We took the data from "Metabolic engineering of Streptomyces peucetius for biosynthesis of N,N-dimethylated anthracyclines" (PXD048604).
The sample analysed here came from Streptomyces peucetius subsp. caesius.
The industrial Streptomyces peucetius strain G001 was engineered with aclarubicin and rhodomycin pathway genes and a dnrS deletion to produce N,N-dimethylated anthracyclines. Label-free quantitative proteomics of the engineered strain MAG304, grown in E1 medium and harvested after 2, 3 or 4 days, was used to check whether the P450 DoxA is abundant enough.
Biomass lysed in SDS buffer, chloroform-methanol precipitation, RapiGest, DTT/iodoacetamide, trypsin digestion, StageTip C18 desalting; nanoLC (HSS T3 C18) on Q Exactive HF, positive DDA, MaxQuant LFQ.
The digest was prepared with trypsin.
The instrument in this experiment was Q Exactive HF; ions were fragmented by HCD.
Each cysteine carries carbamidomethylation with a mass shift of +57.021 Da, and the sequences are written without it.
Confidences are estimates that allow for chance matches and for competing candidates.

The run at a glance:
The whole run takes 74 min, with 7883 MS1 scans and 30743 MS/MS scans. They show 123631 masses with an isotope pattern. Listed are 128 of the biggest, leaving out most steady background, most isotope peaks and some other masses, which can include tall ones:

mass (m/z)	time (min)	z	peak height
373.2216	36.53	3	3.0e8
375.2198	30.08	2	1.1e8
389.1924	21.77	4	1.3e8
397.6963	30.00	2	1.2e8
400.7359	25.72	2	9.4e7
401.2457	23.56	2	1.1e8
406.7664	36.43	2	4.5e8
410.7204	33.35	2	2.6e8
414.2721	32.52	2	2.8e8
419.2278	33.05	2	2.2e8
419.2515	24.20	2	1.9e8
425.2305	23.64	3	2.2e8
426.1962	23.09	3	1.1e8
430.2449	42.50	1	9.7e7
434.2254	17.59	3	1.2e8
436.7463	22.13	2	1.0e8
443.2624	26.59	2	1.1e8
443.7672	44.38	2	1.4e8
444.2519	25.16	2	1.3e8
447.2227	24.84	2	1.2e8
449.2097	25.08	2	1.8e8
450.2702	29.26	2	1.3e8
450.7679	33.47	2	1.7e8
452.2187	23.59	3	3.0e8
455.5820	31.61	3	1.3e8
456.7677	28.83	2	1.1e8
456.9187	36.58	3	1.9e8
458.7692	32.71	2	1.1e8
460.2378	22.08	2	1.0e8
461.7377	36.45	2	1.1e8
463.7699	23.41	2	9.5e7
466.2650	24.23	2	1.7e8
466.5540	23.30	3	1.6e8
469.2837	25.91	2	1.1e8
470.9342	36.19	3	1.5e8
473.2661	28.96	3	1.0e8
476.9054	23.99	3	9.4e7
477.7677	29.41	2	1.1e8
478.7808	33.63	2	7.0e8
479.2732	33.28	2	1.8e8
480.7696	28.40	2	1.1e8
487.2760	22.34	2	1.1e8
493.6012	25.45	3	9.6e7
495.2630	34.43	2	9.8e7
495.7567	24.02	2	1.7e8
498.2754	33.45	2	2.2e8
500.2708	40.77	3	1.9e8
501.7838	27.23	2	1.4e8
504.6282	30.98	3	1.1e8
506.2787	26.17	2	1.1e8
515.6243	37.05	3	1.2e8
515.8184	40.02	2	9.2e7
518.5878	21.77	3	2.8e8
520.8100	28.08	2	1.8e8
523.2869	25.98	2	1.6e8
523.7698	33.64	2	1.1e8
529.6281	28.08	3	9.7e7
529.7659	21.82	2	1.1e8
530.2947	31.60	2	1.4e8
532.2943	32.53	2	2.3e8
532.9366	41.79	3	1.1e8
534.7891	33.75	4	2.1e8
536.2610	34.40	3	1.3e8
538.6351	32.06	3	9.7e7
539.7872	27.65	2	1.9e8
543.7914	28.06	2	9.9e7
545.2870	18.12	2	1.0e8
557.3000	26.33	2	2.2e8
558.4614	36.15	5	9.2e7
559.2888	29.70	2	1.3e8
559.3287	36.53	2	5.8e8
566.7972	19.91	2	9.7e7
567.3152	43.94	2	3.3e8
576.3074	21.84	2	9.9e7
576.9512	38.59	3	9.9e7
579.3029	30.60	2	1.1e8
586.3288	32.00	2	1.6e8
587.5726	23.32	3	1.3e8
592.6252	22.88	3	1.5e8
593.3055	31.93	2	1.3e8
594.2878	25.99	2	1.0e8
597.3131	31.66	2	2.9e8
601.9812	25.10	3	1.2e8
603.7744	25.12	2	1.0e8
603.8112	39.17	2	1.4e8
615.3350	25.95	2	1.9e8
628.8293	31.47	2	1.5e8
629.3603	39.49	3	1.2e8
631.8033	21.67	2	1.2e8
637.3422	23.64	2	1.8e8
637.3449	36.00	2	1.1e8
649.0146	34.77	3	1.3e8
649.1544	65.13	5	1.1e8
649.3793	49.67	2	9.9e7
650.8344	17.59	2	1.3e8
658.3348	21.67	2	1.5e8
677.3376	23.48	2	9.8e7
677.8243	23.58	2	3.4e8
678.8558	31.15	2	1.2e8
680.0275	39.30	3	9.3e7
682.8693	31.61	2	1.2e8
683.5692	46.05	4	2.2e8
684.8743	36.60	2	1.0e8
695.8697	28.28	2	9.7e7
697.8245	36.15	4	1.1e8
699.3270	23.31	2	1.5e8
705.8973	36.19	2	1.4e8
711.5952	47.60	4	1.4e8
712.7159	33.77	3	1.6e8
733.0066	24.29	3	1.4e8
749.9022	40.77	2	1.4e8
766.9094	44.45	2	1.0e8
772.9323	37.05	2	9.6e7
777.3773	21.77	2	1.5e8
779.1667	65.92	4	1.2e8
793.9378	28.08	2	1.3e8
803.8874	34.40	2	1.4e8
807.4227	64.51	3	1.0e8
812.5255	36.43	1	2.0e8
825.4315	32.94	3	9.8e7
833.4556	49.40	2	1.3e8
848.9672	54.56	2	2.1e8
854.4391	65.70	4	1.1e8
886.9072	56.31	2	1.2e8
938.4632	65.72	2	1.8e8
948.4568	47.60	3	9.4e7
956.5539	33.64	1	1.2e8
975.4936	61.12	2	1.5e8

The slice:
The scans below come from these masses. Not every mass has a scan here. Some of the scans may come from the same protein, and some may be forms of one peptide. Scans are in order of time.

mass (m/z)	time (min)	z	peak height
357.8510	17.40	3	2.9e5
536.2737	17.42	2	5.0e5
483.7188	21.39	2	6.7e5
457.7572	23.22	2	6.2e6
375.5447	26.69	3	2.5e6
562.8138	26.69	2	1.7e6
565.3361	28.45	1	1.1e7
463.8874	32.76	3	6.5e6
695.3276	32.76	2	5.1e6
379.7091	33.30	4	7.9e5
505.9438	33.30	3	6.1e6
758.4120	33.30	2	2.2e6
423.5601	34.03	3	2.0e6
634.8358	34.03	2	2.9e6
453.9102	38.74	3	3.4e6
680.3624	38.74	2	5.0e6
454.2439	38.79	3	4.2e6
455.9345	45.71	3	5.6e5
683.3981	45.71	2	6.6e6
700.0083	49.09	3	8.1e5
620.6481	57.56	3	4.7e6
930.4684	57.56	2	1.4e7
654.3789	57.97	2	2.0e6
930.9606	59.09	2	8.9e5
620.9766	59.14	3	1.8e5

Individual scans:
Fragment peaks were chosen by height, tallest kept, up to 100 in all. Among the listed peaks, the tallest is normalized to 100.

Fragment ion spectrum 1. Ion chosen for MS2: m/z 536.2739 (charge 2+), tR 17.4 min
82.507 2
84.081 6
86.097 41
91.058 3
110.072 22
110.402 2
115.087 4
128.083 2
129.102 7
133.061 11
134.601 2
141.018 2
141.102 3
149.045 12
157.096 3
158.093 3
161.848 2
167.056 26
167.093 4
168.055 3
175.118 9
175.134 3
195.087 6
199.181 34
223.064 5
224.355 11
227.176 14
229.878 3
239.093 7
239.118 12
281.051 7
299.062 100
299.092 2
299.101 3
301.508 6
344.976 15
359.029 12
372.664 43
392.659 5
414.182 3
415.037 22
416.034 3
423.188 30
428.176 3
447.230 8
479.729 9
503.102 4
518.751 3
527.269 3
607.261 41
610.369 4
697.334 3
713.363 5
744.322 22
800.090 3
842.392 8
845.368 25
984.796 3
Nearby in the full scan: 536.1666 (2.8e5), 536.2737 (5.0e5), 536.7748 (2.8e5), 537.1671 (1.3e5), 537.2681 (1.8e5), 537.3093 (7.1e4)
Peaks accounted for:
175.118  y1+ +R
447.230  y4+ +NTG
607.261  y5+ +C
744.322  y6+ +H
372.664  y6++
845.368  y7+ +T
423.188  y7++
479.729  y8++ +L
227.176  b2+ +LL
158.093  y1-NH3+
414.182  y7-H2O++
199.181  a2+
527.269  p-H2O++
86.097  imm(L/I)
110.072  imm(H)
Leading candidate: LLTHCNTGR
Confidence: 99%

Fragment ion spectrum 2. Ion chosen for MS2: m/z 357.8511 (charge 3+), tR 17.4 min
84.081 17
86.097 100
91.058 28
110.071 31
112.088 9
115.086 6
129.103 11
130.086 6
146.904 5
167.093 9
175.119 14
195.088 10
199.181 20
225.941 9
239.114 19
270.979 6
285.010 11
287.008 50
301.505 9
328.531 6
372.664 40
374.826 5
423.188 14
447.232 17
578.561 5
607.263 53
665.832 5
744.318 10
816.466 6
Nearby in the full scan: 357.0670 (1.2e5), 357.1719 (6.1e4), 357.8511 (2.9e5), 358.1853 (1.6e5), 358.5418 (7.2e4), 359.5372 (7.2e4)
The same neutral mass as scan 1, at another charge and at about the same time. Shared peaks include that scan's y1+, y4+, y5+, y6+, y6++ and y7++.
Peaks accounted for:
175.119  y1+ +R
447.232  y4+ +NTG
607.263  y5+ +C
744.318  y6+ +H
372.664  y6++
423.188  y7++ +T
199.181  a2+
239.114  int(TH)
86.097  imm(L/I)
110.071  imm(H)
112.088  imm(R-NH3)
Leading candidate: LLTHCNTGR
Confidence: 99%

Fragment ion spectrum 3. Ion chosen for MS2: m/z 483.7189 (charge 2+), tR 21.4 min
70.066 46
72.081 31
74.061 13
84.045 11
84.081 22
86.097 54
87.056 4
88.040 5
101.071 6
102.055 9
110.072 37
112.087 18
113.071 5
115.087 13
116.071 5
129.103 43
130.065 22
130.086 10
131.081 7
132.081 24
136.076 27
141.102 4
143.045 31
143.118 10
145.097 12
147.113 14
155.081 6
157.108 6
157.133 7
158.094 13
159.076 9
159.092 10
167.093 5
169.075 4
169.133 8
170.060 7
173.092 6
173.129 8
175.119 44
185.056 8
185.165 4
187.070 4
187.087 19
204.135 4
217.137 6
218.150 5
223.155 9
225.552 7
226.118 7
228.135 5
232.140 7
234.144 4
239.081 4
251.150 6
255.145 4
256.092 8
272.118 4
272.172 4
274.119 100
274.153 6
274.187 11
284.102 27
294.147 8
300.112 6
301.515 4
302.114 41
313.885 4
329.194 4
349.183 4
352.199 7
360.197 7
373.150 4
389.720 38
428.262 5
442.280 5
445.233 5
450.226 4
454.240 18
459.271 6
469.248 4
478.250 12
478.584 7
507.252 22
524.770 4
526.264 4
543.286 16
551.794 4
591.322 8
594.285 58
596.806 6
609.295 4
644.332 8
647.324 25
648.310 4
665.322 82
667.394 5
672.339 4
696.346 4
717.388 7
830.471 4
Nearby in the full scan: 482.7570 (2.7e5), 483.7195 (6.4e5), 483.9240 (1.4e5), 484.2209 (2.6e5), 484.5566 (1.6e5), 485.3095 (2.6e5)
Peaks accounted for:
175.119  y1+ +R
349.183  y3+ +SS
507.252  y5+ +GT
594.285  y6+ +S
665.322  y7+ +A
302.114  b2+ +DW
373.150  b3+ +A
157.108  y1-H2O+
158.094  y1-NH3+
284.102  b2-H2O+
88.040  a1+
274.119  a2+
74.061  imm(T)
112.087  imm(R-NH3)
159.092  imm(W)
Leading candidate: DWASGTSSR
Confidence: 99%
From: Glycerol-3-phosphate dehydrogenase/oxidase (OGH68_21795, A0ABY6ICY5)
Probable second peptide in the scan: RTAVDEYRVQGR (3+, m/z 483.92): y2+ 232.140, b3+ 329.194, y3+ 360.197, b4+ 428.262, y4+ 459.271, b5+ 543.286

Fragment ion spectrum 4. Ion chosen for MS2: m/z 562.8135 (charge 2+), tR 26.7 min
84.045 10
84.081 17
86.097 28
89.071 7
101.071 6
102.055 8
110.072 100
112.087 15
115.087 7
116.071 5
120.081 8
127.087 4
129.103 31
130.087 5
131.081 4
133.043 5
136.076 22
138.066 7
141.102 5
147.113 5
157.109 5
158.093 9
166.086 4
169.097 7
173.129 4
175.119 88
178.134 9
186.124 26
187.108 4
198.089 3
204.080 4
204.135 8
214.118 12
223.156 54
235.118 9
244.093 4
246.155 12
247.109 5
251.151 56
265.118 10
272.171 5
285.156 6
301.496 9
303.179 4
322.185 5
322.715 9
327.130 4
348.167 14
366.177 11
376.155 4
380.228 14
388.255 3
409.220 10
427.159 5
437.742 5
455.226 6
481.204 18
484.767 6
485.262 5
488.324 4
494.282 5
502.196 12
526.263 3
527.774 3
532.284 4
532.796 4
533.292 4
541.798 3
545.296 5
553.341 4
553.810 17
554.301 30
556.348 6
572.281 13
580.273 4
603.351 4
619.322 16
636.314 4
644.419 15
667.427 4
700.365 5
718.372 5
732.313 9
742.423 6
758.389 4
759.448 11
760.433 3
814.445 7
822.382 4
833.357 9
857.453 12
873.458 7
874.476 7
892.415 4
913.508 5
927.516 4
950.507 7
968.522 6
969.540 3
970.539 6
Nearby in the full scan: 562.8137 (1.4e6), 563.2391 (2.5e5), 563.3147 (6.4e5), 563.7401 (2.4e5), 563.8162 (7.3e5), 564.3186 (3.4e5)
Peaks accounted for:
175.119  y1+ +R
644.419  y5+
322.715  y5++
759.448  y6+ +D
380.228  y6++
874.476  y7+ +D
437.742  y7++
494.282  y8++ +L
251.151  b2+ +HL
366.177  b3+ +D
481.204  b4+ +D
580.273  b5+ +V
950.507  b8+ +LTR
157.109  y1-H2O+
158.093  y1-NH3+
742.423  y6-NH3+
857.453  y7-NH3+
969.540  y8-H2O+
970.539  y8-NH3+
348.167  b3-H2O+
223.156  a2+
553.810  p-H2O++
554.301  p-NH3++
86.097  imm(L/I)
110.072  imm(H)
112.087  imm(R-NH3)
Leading candidate: HLDDVLTRR
Confidence: 99%
From: Glycerol-3-phosphate dehydrogenase/oxidase (OGH68_21795, A0ABY6ICY5)
Probable second peptide in the scan: EYTCYYAR (2+, m/z 563.24): y2+ 246.155, y3+ 409.220, y4+ 572.281, y5+ 732.313, y6+ 833.357

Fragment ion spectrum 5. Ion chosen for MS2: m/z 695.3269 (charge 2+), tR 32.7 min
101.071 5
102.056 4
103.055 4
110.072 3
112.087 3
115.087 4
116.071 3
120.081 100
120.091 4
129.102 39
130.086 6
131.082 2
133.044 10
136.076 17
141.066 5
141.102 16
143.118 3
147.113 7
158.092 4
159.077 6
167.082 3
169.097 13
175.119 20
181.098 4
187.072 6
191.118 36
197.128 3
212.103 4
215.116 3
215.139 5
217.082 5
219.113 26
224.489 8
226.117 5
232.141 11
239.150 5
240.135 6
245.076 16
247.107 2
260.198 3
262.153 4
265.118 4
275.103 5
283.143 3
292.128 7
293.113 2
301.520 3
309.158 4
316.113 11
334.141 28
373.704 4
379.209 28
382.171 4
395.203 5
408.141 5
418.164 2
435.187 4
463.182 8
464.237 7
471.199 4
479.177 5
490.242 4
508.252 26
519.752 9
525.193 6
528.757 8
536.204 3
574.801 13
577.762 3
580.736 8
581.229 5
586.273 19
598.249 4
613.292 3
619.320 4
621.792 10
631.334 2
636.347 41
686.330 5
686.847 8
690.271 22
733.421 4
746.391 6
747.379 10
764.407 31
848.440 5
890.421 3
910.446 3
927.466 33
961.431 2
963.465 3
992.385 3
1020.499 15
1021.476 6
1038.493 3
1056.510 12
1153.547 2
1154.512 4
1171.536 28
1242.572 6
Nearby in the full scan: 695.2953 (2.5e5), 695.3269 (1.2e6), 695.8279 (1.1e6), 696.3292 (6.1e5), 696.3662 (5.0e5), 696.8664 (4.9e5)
Peaks accounted for:
175.119  y1+ +R
232.141  y2+ +G
379.209  y3+ +F
508.252  y4+ +E
636.347  y5+ +K
764.407  y6+ +Q
927.466  y7+ +Y
464.237  y7++
1056.510  y8+ +E
528.757  y8++
1171.536  y9+ +D
586.273  y9++
1242.572  y10+ +A
621.792  y10++
219.113  b2+ +FA
334.141  b3+ +D
463.182  b4+ +E
158.092  y1-NH3+
215.116  y2-NH3+
490.242  y4-H2O+
619.320  y5-NH3+
746.391  y6-H2O+
747.379  y6-NH3+
373.704  y6-H2O++
910.446  y7-NH3+
1038.493  y8-H2O+
519.752  y8-H2O++
1154.512  y9-NH3+
577.762  y9-NH3++
191.118  a2+
435.187  a4+
159.077  int(AD-CO)
187.072  int(AD)
217.082  int(DE-CO)
245.076  int(DE)
265.118  int(EY-CO)
275.103  int(EY-H2O)
292.128  int(YQ)
293.113  int(EY)
316.113  int(ADE)
408.141  int(DEY)
479.177  int(ADEY)
101.071  imm(Q)
102.056  imm(E)
112.087  imm(R-NH3)
120.081  imm(F)
136.076  imm(Y)
Leading candidate: FADEYQKEFGR
Confidence: 99%

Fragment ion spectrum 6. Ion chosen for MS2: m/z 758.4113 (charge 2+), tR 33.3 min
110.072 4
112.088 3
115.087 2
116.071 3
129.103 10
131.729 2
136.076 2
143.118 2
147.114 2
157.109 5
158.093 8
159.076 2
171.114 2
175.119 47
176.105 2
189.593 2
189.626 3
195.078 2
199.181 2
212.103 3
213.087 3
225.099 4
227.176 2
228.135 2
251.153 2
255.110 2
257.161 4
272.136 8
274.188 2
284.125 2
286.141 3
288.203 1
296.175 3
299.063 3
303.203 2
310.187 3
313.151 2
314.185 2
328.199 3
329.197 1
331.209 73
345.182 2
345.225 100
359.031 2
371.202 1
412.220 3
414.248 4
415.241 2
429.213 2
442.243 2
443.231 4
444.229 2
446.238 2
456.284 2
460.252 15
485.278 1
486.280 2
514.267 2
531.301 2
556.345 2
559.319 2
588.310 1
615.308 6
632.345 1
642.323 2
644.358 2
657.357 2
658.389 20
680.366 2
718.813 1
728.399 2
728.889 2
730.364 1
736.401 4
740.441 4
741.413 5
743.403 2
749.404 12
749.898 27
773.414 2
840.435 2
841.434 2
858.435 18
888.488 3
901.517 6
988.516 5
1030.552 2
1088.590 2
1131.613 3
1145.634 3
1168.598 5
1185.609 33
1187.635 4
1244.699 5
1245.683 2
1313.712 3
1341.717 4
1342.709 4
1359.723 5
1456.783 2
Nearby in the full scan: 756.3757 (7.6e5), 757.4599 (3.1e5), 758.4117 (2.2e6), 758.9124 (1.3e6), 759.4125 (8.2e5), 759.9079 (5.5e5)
Peaks accounted for:
175.119  y1+ +R
274.188  y2+ +V
331.209  y3+ +G
446.238  y4+ +D
559.319  y5+ +L
658.389  y6+ +V
773.414  y7+ +D
901.517  y8+ +K
1030.552  y9+ +E
1131.613  y10+ +T
1244.699  y11+ +I
1359.723  y12+ +D
680.366  y12++
272.136  b2+ +RD
615.308  b5+ +ITE
743.403  b6+ +K
858.435  b7+ +D
1185.609  b10+ +VLD
1341.717  b12+ +GV
157.109  y1-H2O+
158.093  y1-NH3+
257.161  y2-NH3+
314.185  y3-NH3+
429.213  y4-NH3+
1342.709  y12-NH3+
255.110  b2-NH3+
840.435  b7-H2O+
1168.598  b10-NH3+
1313.712  a12+
749.404  p-H2O++
749.898  p-NH3++
286.141  int(LDG)
456.284  int(KDVL)
112.088  imm(R-NH3)
841.434  b7-H2O+ isotope
Leading candidate: RDITEKDVLDGVR
Confidence: 99%
From: DsrE family protein (OGH68_16870, A0ABY6I8G5)

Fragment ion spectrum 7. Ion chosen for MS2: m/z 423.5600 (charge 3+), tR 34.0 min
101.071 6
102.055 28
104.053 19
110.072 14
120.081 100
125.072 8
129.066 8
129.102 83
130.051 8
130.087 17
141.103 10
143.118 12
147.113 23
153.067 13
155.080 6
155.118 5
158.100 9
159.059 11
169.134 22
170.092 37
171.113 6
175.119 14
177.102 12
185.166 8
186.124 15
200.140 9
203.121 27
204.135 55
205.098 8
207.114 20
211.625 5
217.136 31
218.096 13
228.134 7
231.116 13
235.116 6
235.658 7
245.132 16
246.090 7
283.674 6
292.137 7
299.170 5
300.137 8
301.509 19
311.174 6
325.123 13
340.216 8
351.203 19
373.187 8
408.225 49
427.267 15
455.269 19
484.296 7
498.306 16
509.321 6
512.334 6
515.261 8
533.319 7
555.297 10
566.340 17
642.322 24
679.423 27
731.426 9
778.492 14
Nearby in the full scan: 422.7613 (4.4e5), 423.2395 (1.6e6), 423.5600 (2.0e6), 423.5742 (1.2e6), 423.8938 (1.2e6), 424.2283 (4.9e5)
Peaks accounted for:
147.113  y1+ +K
204.135  y2+ +G
351.203  y3+ +F
408.225  y4+ +G
555.297  y5+ +F
642.322  y6+ +S
200.140  b2+ +AK
427.267  b5+ +VAG
498.306  b6+ +A
129.102  y1-H2O+
130.087  y1-NH3+
186.124  y2-H2O+
141.103  b3-H2O++
228.134  int(VAG)
299.170  int(VAGA)
102.055  imm(E)
120.081  imm(F)
Leading candidate: AKVAGAESFGFGK
Confidence: 99%

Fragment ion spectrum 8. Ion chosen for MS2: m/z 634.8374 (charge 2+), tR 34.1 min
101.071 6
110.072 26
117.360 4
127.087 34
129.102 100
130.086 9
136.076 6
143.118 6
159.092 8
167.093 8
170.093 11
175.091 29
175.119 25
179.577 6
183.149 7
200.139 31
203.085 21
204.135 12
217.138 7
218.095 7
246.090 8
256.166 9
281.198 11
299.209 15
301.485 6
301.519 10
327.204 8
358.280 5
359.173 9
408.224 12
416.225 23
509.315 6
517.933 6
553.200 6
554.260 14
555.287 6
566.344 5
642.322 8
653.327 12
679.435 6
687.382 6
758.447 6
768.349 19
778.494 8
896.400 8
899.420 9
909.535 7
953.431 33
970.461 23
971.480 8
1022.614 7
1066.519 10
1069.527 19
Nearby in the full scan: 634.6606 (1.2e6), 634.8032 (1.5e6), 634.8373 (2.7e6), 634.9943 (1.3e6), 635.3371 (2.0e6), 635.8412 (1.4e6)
Same neutral mass as scan 7, in a different charge state and at about the same time. Shared peaks include scan 7's b2+, y2+, y4+, y5+ and y6+.
Peaks accounted for:
204.135  y2+ +GK
408.224  y4+ +GF
555.287  y5+ +F
642.322  y6+ +S
899.420  y9+ +GAE
970.461  y10+ +A
1069.527  y11+ +V
200.139  b2+ +AK
299.209  b3+ +V
129.102  y1-H2O+
130.086  y1-NH3+
953.431  y10-NH3+
281.198  b3-H2O+
Leading candidate: AKVAGAESFGFGK
Confidence: 99%
Probable second peptide in the scan: AMLGQDVTYDR (2+, m/z 634.80): y1+ 175.119, b2+ 203.085, y4+ 554.260, y5+ 653.327, y6+ 768.349, y9+ 1066.519

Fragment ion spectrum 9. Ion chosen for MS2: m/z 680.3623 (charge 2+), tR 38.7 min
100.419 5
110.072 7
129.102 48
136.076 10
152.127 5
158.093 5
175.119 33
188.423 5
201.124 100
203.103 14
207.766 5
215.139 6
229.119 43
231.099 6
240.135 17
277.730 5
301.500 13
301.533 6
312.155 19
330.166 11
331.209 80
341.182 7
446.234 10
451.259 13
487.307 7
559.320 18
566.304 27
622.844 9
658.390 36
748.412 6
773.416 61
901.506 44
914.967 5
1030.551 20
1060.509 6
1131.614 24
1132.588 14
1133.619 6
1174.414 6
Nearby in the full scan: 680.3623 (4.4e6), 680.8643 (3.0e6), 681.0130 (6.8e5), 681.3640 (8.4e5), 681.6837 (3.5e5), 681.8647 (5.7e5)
Relative to scan 6, this peptide measures about 156.10 Da lighter. Shared peaks include scan 6's y1+, y3+, y4+, y5+, y6+, y7+, y8+ and y9+.
Peaks accounted for:
175.119  y1+ +R
331.209  y3+ +GV
446.234  y4+ +D
559.320  y5+ +L
658.390  y6+ +V
773.416  y7+ +D
901.506  y8+ +K
451.259  y8++
1030.551  y9+ +E
566.304  y10++ +T
622.844  y11++ +I
229.119  b2+ +DI
330.166  b3+ +T
158.093  y1-NH3+
312.155  b3-H2O+
201.124  a2+
203.103  int(TE-CO)
215.139  int(IT)
231.099  int(TE)
Leading candidate: DITEKDVLDGVR
Confidence: 99%
From: DsrE family protein (OGH68_16870, A0ABY6I8G5)

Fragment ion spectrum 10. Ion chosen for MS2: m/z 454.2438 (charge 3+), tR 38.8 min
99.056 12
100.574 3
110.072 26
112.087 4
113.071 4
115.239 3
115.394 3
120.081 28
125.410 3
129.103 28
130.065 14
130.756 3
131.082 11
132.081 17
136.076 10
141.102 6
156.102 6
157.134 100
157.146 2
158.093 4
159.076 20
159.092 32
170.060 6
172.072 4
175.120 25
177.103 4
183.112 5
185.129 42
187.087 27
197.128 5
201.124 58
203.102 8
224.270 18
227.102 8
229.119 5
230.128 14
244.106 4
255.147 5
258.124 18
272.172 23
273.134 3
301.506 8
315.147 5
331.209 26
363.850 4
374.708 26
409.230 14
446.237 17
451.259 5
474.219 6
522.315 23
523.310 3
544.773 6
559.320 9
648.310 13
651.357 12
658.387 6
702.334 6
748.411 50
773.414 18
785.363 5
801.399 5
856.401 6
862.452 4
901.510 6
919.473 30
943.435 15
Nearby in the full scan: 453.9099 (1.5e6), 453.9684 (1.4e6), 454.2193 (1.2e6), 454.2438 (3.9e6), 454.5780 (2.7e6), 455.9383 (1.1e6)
Peaks accounted for:
175.120  y1+ +R
331.209  y3+ +GV
446.237  y4+ +D
559.320  y5+ +L
658.387  y6+ +V
773.414  y7+ +D
901.510  y8+ +K
451.259  y8++
229.119  b2+ +DI
702.334  b6+
801.399  b7+ +V
158.093  y1-NH3+
201.124  a2+
474.219  int(TEKD)
112.087  imm(R-NH3)
Leading candidate: DITEKDVLDGVR at M+1
Confidence: 99%
From: DsrE family protein (OGH68_16870, A0ABY6I8G5)

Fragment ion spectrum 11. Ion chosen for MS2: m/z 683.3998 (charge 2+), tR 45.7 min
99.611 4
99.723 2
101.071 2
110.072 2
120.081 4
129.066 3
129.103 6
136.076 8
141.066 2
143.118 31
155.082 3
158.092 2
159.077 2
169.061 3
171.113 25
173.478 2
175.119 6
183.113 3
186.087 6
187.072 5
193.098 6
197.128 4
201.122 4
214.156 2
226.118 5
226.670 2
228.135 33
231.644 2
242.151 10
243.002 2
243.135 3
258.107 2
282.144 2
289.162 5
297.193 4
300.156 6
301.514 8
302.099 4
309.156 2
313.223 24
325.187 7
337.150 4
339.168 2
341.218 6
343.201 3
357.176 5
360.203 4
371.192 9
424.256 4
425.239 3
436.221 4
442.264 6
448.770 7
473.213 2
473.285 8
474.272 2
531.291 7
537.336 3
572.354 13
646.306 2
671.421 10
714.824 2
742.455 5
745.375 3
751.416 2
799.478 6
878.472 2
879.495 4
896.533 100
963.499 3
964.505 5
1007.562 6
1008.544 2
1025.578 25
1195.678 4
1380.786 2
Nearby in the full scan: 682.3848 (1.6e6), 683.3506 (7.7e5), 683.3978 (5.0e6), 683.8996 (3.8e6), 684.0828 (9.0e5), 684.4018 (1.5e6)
Peaks accounted for:
175.119  y1+ +R
289.162  y3+ +GG
360.203  y4+ +A
473.285  y5+ +L
572.354  y6+ +V
671.421  y7+ +V
742.455  y8+ +A
799.478  y9+ +G
896.533  y10+ +P
448.770  y10++
1025.578  y11+ +E
1195.678  y13+ +GI
171.113  b2+ +VA
228.135  b3+ +G
341.218  b4+ +I
158.092  y1-NH3+
879.495  y10-NH3+
1007.562  y11-H2O+
1008.544  y11-NH3+
143.118  a2+
313.223  a4+
101.071  int(AG-CO)
129.066  int(AG)
155.082  int(PG)
186.087  int(AGG)
226.118  int(PGA)
242.151  int(AGI)
243.135  int(IE)
282.144  int(GIE-H2O)
300.156  int(GIE)
325.187  int(PGAV)
371.192  int(AGIE)
424.256  int(PGAVV)
Leading candidate: VAGIEPGAVVLAGGR
Confidence: 99%

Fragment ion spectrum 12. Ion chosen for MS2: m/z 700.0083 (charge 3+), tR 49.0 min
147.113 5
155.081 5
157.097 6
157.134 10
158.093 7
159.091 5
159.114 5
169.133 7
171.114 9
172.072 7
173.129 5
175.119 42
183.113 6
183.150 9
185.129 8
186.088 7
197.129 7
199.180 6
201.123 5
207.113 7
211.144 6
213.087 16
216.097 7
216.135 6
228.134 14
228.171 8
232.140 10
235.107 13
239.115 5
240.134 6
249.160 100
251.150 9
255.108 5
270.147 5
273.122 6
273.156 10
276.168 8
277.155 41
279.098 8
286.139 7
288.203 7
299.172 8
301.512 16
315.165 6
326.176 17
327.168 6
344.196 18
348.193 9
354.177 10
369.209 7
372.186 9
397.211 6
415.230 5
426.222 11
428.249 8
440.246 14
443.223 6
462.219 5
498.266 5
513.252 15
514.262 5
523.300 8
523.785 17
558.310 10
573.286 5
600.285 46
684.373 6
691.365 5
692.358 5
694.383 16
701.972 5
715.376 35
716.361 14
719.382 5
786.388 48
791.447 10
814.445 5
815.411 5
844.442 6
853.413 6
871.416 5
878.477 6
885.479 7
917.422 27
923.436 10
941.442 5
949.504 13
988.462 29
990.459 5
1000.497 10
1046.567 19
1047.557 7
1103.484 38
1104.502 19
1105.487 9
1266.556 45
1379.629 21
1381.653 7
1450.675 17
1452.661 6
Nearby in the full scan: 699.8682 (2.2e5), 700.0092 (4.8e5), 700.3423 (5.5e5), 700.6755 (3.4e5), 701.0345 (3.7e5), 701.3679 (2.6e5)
Peaks accounted for:
175.119  y1+ +R
232.140  y2+ +G
426.222  y4+ +GH
513.252  y5+ +S
600.285  y6+ +S
786.388  y8+ +SV
917.422  y9+ +M
988.462  y10+ +A
1103.484  y11+ +D
1266.556  y12+ +Y
1379.629  y13+ +L
1450.675  y14+ +A
277.155  b2+ +LY
348.193  b3+ +A
719.382  b8+
158.093  y1-NH3+
814.445  b9-H2O+
1381.653  b14-H2O+
249.160  a2+
157.097  int(GV)
157.134  int(AL-CO)
171.114  int(VA)
185.129  int(AL)
207.113  int(YA-CO)
216.097  int(AGS)
228.134  int(GVA)
235.107  int(YA)
273.122  int(AGSG)
279.098  int(YD)
315.165  int(SGVA)
Leading candidate: LYAGSGVALYDAMSVSSGHGR
Confidence: 99%
From: Glycerol-3-phosphate dehydrogenase/oxidase (OGH68_21795, A0ABY6ICY5)

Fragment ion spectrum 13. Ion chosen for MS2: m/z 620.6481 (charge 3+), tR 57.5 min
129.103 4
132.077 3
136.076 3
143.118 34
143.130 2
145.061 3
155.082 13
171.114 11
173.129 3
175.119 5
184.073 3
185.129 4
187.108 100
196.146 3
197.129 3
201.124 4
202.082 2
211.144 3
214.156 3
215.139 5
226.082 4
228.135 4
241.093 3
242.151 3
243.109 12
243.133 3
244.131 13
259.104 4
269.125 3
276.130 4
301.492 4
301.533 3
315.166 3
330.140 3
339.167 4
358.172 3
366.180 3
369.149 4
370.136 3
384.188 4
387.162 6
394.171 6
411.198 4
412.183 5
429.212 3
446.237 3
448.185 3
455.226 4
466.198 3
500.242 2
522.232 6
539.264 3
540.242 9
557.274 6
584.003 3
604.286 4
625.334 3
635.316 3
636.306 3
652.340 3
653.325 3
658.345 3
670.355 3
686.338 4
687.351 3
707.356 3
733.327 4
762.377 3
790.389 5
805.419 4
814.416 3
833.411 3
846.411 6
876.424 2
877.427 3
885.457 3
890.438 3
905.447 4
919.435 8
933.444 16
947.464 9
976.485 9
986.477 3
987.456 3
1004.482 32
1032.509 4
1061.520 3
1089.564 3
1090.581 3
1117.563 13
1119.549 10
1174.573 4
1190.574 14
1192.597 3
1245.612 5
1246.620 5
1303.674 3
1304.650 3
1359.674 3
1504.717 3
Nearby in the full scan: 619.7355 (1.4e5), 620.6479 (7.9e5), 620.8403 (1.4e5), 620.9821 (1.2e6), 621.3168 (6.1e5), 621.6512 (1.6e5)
Peaks accounted for:
187.108  y2+ +PA
244.131  y3+ +G
358.172  y5+ +GG
790.389  y8+ +REF
919.435  y9+ +E
1032.509  y10+ +L
1119.549  y11+ +S
1190.574  y12+ +A
1303.674  y13+ +I
652.340  y13++
171.114  b2+ +GL
228.135  b3+ +G
315.166  b4+ +S
429.212  b5+ +N
557.274  b6+ +Q
670.355  b7+ +I
707.356  y14-H2O++
411.198  b5-H2O+
412.183  b5-NH3+
539.264  b6-H2O+
540.242  b6-NH3+
653.325  b7-NH3+
877.427  b18-NH3++
143.118  a2+
145.061  int(GS)
155.082  int(GP)
173.129  int(SL-CO)
184.073  int(SN-H2O)
185.129  int(IA)
201.124  int(SL)
202.082  int(SN)
214.156  int(QI-CO)
215.139  int(LE-CO)
241.093  int(GSN-H2O)
242.151  int(QI)
243.109  int(NQ)
243.133  int(LE)
259.104  int(GSN)
269.125  int(GGGP)
330.140  int(SNQ)
387.162  int(GSNQ)
Leading candidate: GLGSNQIASLEREFGGGPA
Confidence: 99%

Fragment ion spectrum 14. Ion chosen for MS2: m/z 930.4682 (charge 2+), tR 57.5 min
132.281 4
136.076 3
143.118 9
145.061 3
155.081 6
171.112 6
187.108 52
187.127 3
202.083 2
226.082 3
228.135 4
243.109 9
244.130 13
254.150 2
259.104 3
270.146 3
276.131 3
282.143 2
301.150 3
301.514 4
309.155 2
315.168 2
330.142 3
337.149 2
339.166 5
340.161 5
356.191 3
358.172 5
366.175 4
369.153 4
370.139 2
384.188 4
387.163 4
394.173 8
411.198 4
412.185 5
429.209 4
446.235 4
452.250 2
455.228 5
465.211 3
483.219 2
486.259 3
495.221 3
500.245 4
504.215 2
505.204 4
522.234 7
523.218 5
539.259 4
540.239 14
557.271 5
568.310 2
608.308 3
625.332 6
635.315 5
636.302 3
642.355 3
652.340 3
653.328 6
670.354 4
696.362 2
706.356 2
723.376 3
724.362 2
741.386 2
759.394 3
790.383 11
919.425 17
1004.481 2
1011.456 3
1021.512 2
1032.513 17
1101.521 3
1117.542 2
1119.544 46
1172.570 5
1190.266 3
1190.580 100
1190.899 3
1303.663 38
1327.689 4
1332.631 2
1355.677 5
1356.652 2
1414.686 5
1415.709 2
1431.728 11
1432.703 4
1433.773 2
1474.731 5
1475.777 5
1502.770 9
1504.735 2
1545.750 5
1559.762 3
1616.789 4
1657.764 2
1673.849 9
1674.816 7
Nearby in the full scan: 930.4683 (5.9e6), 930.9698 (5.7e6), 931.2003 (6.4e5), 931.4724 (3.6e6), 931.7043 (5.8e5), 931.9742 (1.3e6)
The same neutral mass as scan 13, in a different charge state and at about the same time. The peaks in common include that scan's y5+, y8+, y9+, y10+, y11+, y12+, y13+ and y13++.
Peaks accounted for:
187.108  y2+ +PA
244.130  y3+ +G
301.150  y4+ +G
358.172  y5+ +G
790.383  y8+ +REF
919.425  y9+ +E
1032.513  y10+ +L
1119.544  y11+ +S
1190.580  y12+ +A
1303.663  y13+ +I
652.340  y13++
1431.728  y14+ +Q
1545.750  y15+ +N
171.112  b2+ +GL
228.135  b3+ +G
315.168  b4+ +S
429.209  b5+ +N
557.271  b6+ +Q
670.354  b7+ +I
741.386  b8+ +A
1355.677  b13+
1502.770  b14+ +F
1559.762  b15+ +G
1616.789  b16+ +G
1673.849  b17+ +G
1101.521  y11-H2O+
1172.570  y12-H2O+
1414.686  y14-NH3+
411.198  b5-H2O+
412.185  b5-NH3+
539.259  b6-H2O+
540.239  b6-NH3+
653.328  b7-NH3+
723.376  b8-H2O+
724.362  b8-NH3+
143.118  a2+
642.355  a7+
1327.689  a13+
145.061  int(GS)
155.081  int(GP)
202.083  int(SN)
243.109  int(NQ)
259.104  int(GSN)
330.142  int(SNQ)
356.191  int(NQI)
387.163  int(GSNQ)
Leading candidate: GLGSNQIASLEREFGGGPA
Confidence: 99%

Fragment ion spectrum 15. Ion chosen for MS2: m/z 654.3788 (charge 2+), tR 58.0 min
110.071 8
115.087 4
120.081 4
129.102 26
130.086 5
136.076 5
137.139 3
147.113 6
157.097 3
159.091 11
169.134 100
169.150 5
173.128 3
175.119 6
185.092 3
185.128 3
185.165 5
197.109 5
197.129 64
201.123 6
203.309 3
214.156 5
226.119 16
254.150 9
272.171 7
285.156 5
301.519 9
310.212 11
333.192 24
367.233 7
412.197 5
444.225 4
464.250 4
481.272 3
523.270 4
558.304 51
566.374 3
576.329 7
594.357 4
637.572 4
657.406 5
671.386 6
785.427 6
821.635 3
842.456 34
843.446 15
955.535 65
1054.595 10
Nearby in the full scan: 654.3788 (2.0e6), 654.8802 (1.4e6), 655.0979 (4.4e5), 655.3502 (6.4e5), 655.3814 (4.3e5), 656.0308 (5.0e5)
Peaks accounted for:
147.113  y1+ +K
333.192  y2+ +W
558.304  y4+ +PQ
671.386  y5+ +L
785.427  y6+ +N
842.456  y7+ +G
955.535  y8+ +L
1054.595  y9+ +V
576.329  y10++ +P
157.097  b2+ +GV
254.150  b3+ +P
130.086  y1-NH3+
444.225  y3-NH3+
129.102  a2+
169.134  int(VP-CO)
197.129  int(VP)
226.119  int(PQ)
285.156  int(LGN)
310.212  int(PVL)
367.233  int(PVLG)
412.197  int(PQW)
594.357  int(PVLGNL)
159.091  imm(W)
Leading candidate: GVPVLGNLPQWK
Confidence: 99%

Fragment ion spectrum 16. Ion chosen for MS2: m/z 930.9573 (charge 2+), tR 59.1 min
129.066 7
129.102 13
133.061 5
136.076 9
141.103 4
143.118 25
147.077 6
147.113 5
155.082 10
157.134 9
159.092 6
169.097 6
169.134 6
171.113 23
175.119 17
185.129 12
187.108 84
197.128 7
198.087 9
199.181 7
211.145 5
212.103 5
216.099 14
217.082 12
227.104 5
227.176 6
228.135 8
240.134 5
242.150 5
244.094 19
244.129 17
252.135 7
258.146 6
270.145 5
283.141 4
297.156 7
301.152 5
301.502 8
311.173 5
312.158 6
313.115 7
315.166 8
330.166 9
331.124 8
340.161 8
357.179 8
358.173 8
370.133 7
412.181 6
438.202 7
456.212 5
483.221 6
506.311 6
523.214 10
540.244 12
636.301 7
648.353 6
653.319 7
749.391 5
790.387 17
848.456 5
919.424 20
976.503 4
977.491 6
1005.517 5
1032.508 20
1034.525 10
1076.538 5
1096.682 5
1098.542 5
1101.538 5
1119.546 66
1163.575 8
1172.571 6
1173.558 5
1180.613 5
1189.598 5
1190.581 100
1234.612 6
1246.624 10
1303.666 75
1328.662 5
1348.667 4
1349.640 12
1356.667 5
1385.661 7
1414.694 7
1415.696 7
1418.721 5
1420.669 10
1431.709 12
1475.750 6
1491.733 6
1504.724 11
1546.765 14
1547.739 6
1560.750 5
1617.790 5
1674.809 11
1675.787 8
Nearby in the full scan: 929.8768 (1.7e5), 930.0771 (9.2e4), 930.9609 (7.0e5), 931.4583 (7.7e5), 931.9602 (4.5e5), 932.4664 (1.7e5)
Against scan 13, the neutral mass is about 0.98 Da heavier. Recurring here: scan 13's y3+, y5+, y8+, y9+, y10+, y11+, y12+ and y13+.
Peaks accounted for:
187.108  y2+ +PA
244.129  y3+ +G
301.152  y4+ +G
358.173  y5+ +G
790.387  y8+ +REF
919.424  y9+ +E
1032.508  y10+ +L
1119.546  y11+ +S
1190.581  y12+ +A
1303.666  y13+ +I
1431.709  y14+ +Q
1546.765  y15+ +N[Deamidated]
171.113  b2+ +GL
228.135  b3+ +G
315.166  b4+ +S
1356.667  b13+
1560.750  b15+ +FG
1617.790  b16+ +G
1674.809  b17+ +G
169.097  y2-H2O+
283.141  y4-H2O+
1101.538  y11-H2O+
1172.571  y12-H2O+
1173.558  y12-NH3+
1414.694  y14-NH3+
297.156  b4-H2O+
412.181  b5-H2O+
540.244  b6-H2O+
653.319  b7-H2O+
143.118  a2+
155.082  int(GP)
157.134  int(IA-CO)
185.129  int(IA)
212.103  int(GGP)
216.099  int(N[Deamidated]Q-CO)
240.134  int(LGS-H2O)
242.150  int(QI)
244.094  int(N[Deamidated]Q)
258.146  int(LGS)
312.158  int(SLE-H2O)
313.115  int(SN[Deamidated]Q-H2O)
330.166  int(SLE)
331.124  int(SN[Deamidated]Q)
357.179  int(N[Deamidated]QI)
1415.696  y14-NH3+ isotope
Leading candidate: GLGSN[Deamidated]QIASLEREFGGGPA
Confidence: 98%

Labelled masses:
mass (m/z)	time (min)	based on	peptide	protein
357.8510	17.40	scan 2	LLTHCNTGR	-
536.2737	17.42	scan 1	LLTHCNTGR	-
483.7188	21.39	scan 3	DWASGTSSR	Glycerol-3-phosphate dehydrogenase/oxidase (A0ABY6ICY5)
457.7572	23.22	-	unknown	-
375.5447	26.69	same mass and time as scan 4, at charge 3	HLDDVLTRR	Glycerol-3-phosphate dehydrogenase/oxidase (A0ABY6ICY5)
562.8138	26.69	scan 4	HLDDVLTRR	Glycerol-3-phosphate dehydrogenase/oxidase (A0ABY6ICY5)
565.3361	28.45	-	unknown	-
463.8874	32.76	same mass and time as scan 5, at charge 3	FADEYQKEFGR	-
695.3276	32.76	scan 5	FADEYQKEFGR	-
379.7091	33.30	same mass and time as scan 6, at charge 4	RDITEKDVLDGVR	DsrE family protein (A0ABY6I8G5)
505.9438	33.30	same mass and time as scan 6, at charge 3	RDITEKDVLDGVR	DsrE family protein (A0ABY6I8G5)
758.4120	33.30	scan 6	RDITEKDVLDGVR	DsrE family protein (A0ABY6I8G5)
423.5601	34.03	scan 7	AKVAGAESFGFGK	-
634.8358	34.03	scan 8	AKVAGAESFGFGK	-
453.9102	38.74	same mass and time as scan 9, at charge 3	DITEKDVLDGVR	DsrE family protein (A0ABY6I8G5)
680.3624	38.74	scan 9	DITEKDVLDGVR	DsrE family protein (A0ABY6I8G5)
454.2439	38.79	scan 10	DITEKDVLDGVR at M+1	DsrE family protein (A0ABY6I8G5)
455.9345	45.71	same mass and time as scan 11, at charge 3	VAGIEPGAVVLAGGR	-
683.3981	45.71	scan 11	VAGIEPGAVVLAGGR	-
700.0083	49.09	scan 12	LYAGSGVALYDAMSVSSGHGR	Glycerol-3-phosphate dehydrogenase/oxidase (A0ABY6ICY5)
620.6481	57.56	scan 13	GLGSNQIASLEREFGGGPA	-
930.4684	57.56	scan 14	GLGSNQIASLEREFGGGPA	-
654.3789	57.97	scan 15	GVPVLGNLPQWK	-
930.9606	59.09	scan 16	GLGSN[Deamidated]QIASLEREFGGGPA	-
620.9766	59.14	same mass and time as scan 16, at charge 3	GLGSN[Deamidated]QIASLEREFGGGPA	-

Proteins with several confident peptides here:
- Scans 3, 4 and 12: 3 peptides of Glycerol-3-phosphate dehydrogenase/oxidase (OGH68_21795, A0ABY6ICY5). These scans cover residues 55-63, 119-139 and 488-496 of its 568 residues.
- Scans 6, 9 and 10: 2 peptides of DsrE family protein (OGH68_16870, A0ABY6I8G5). These scans cover residues 87-99 of its 120 residues.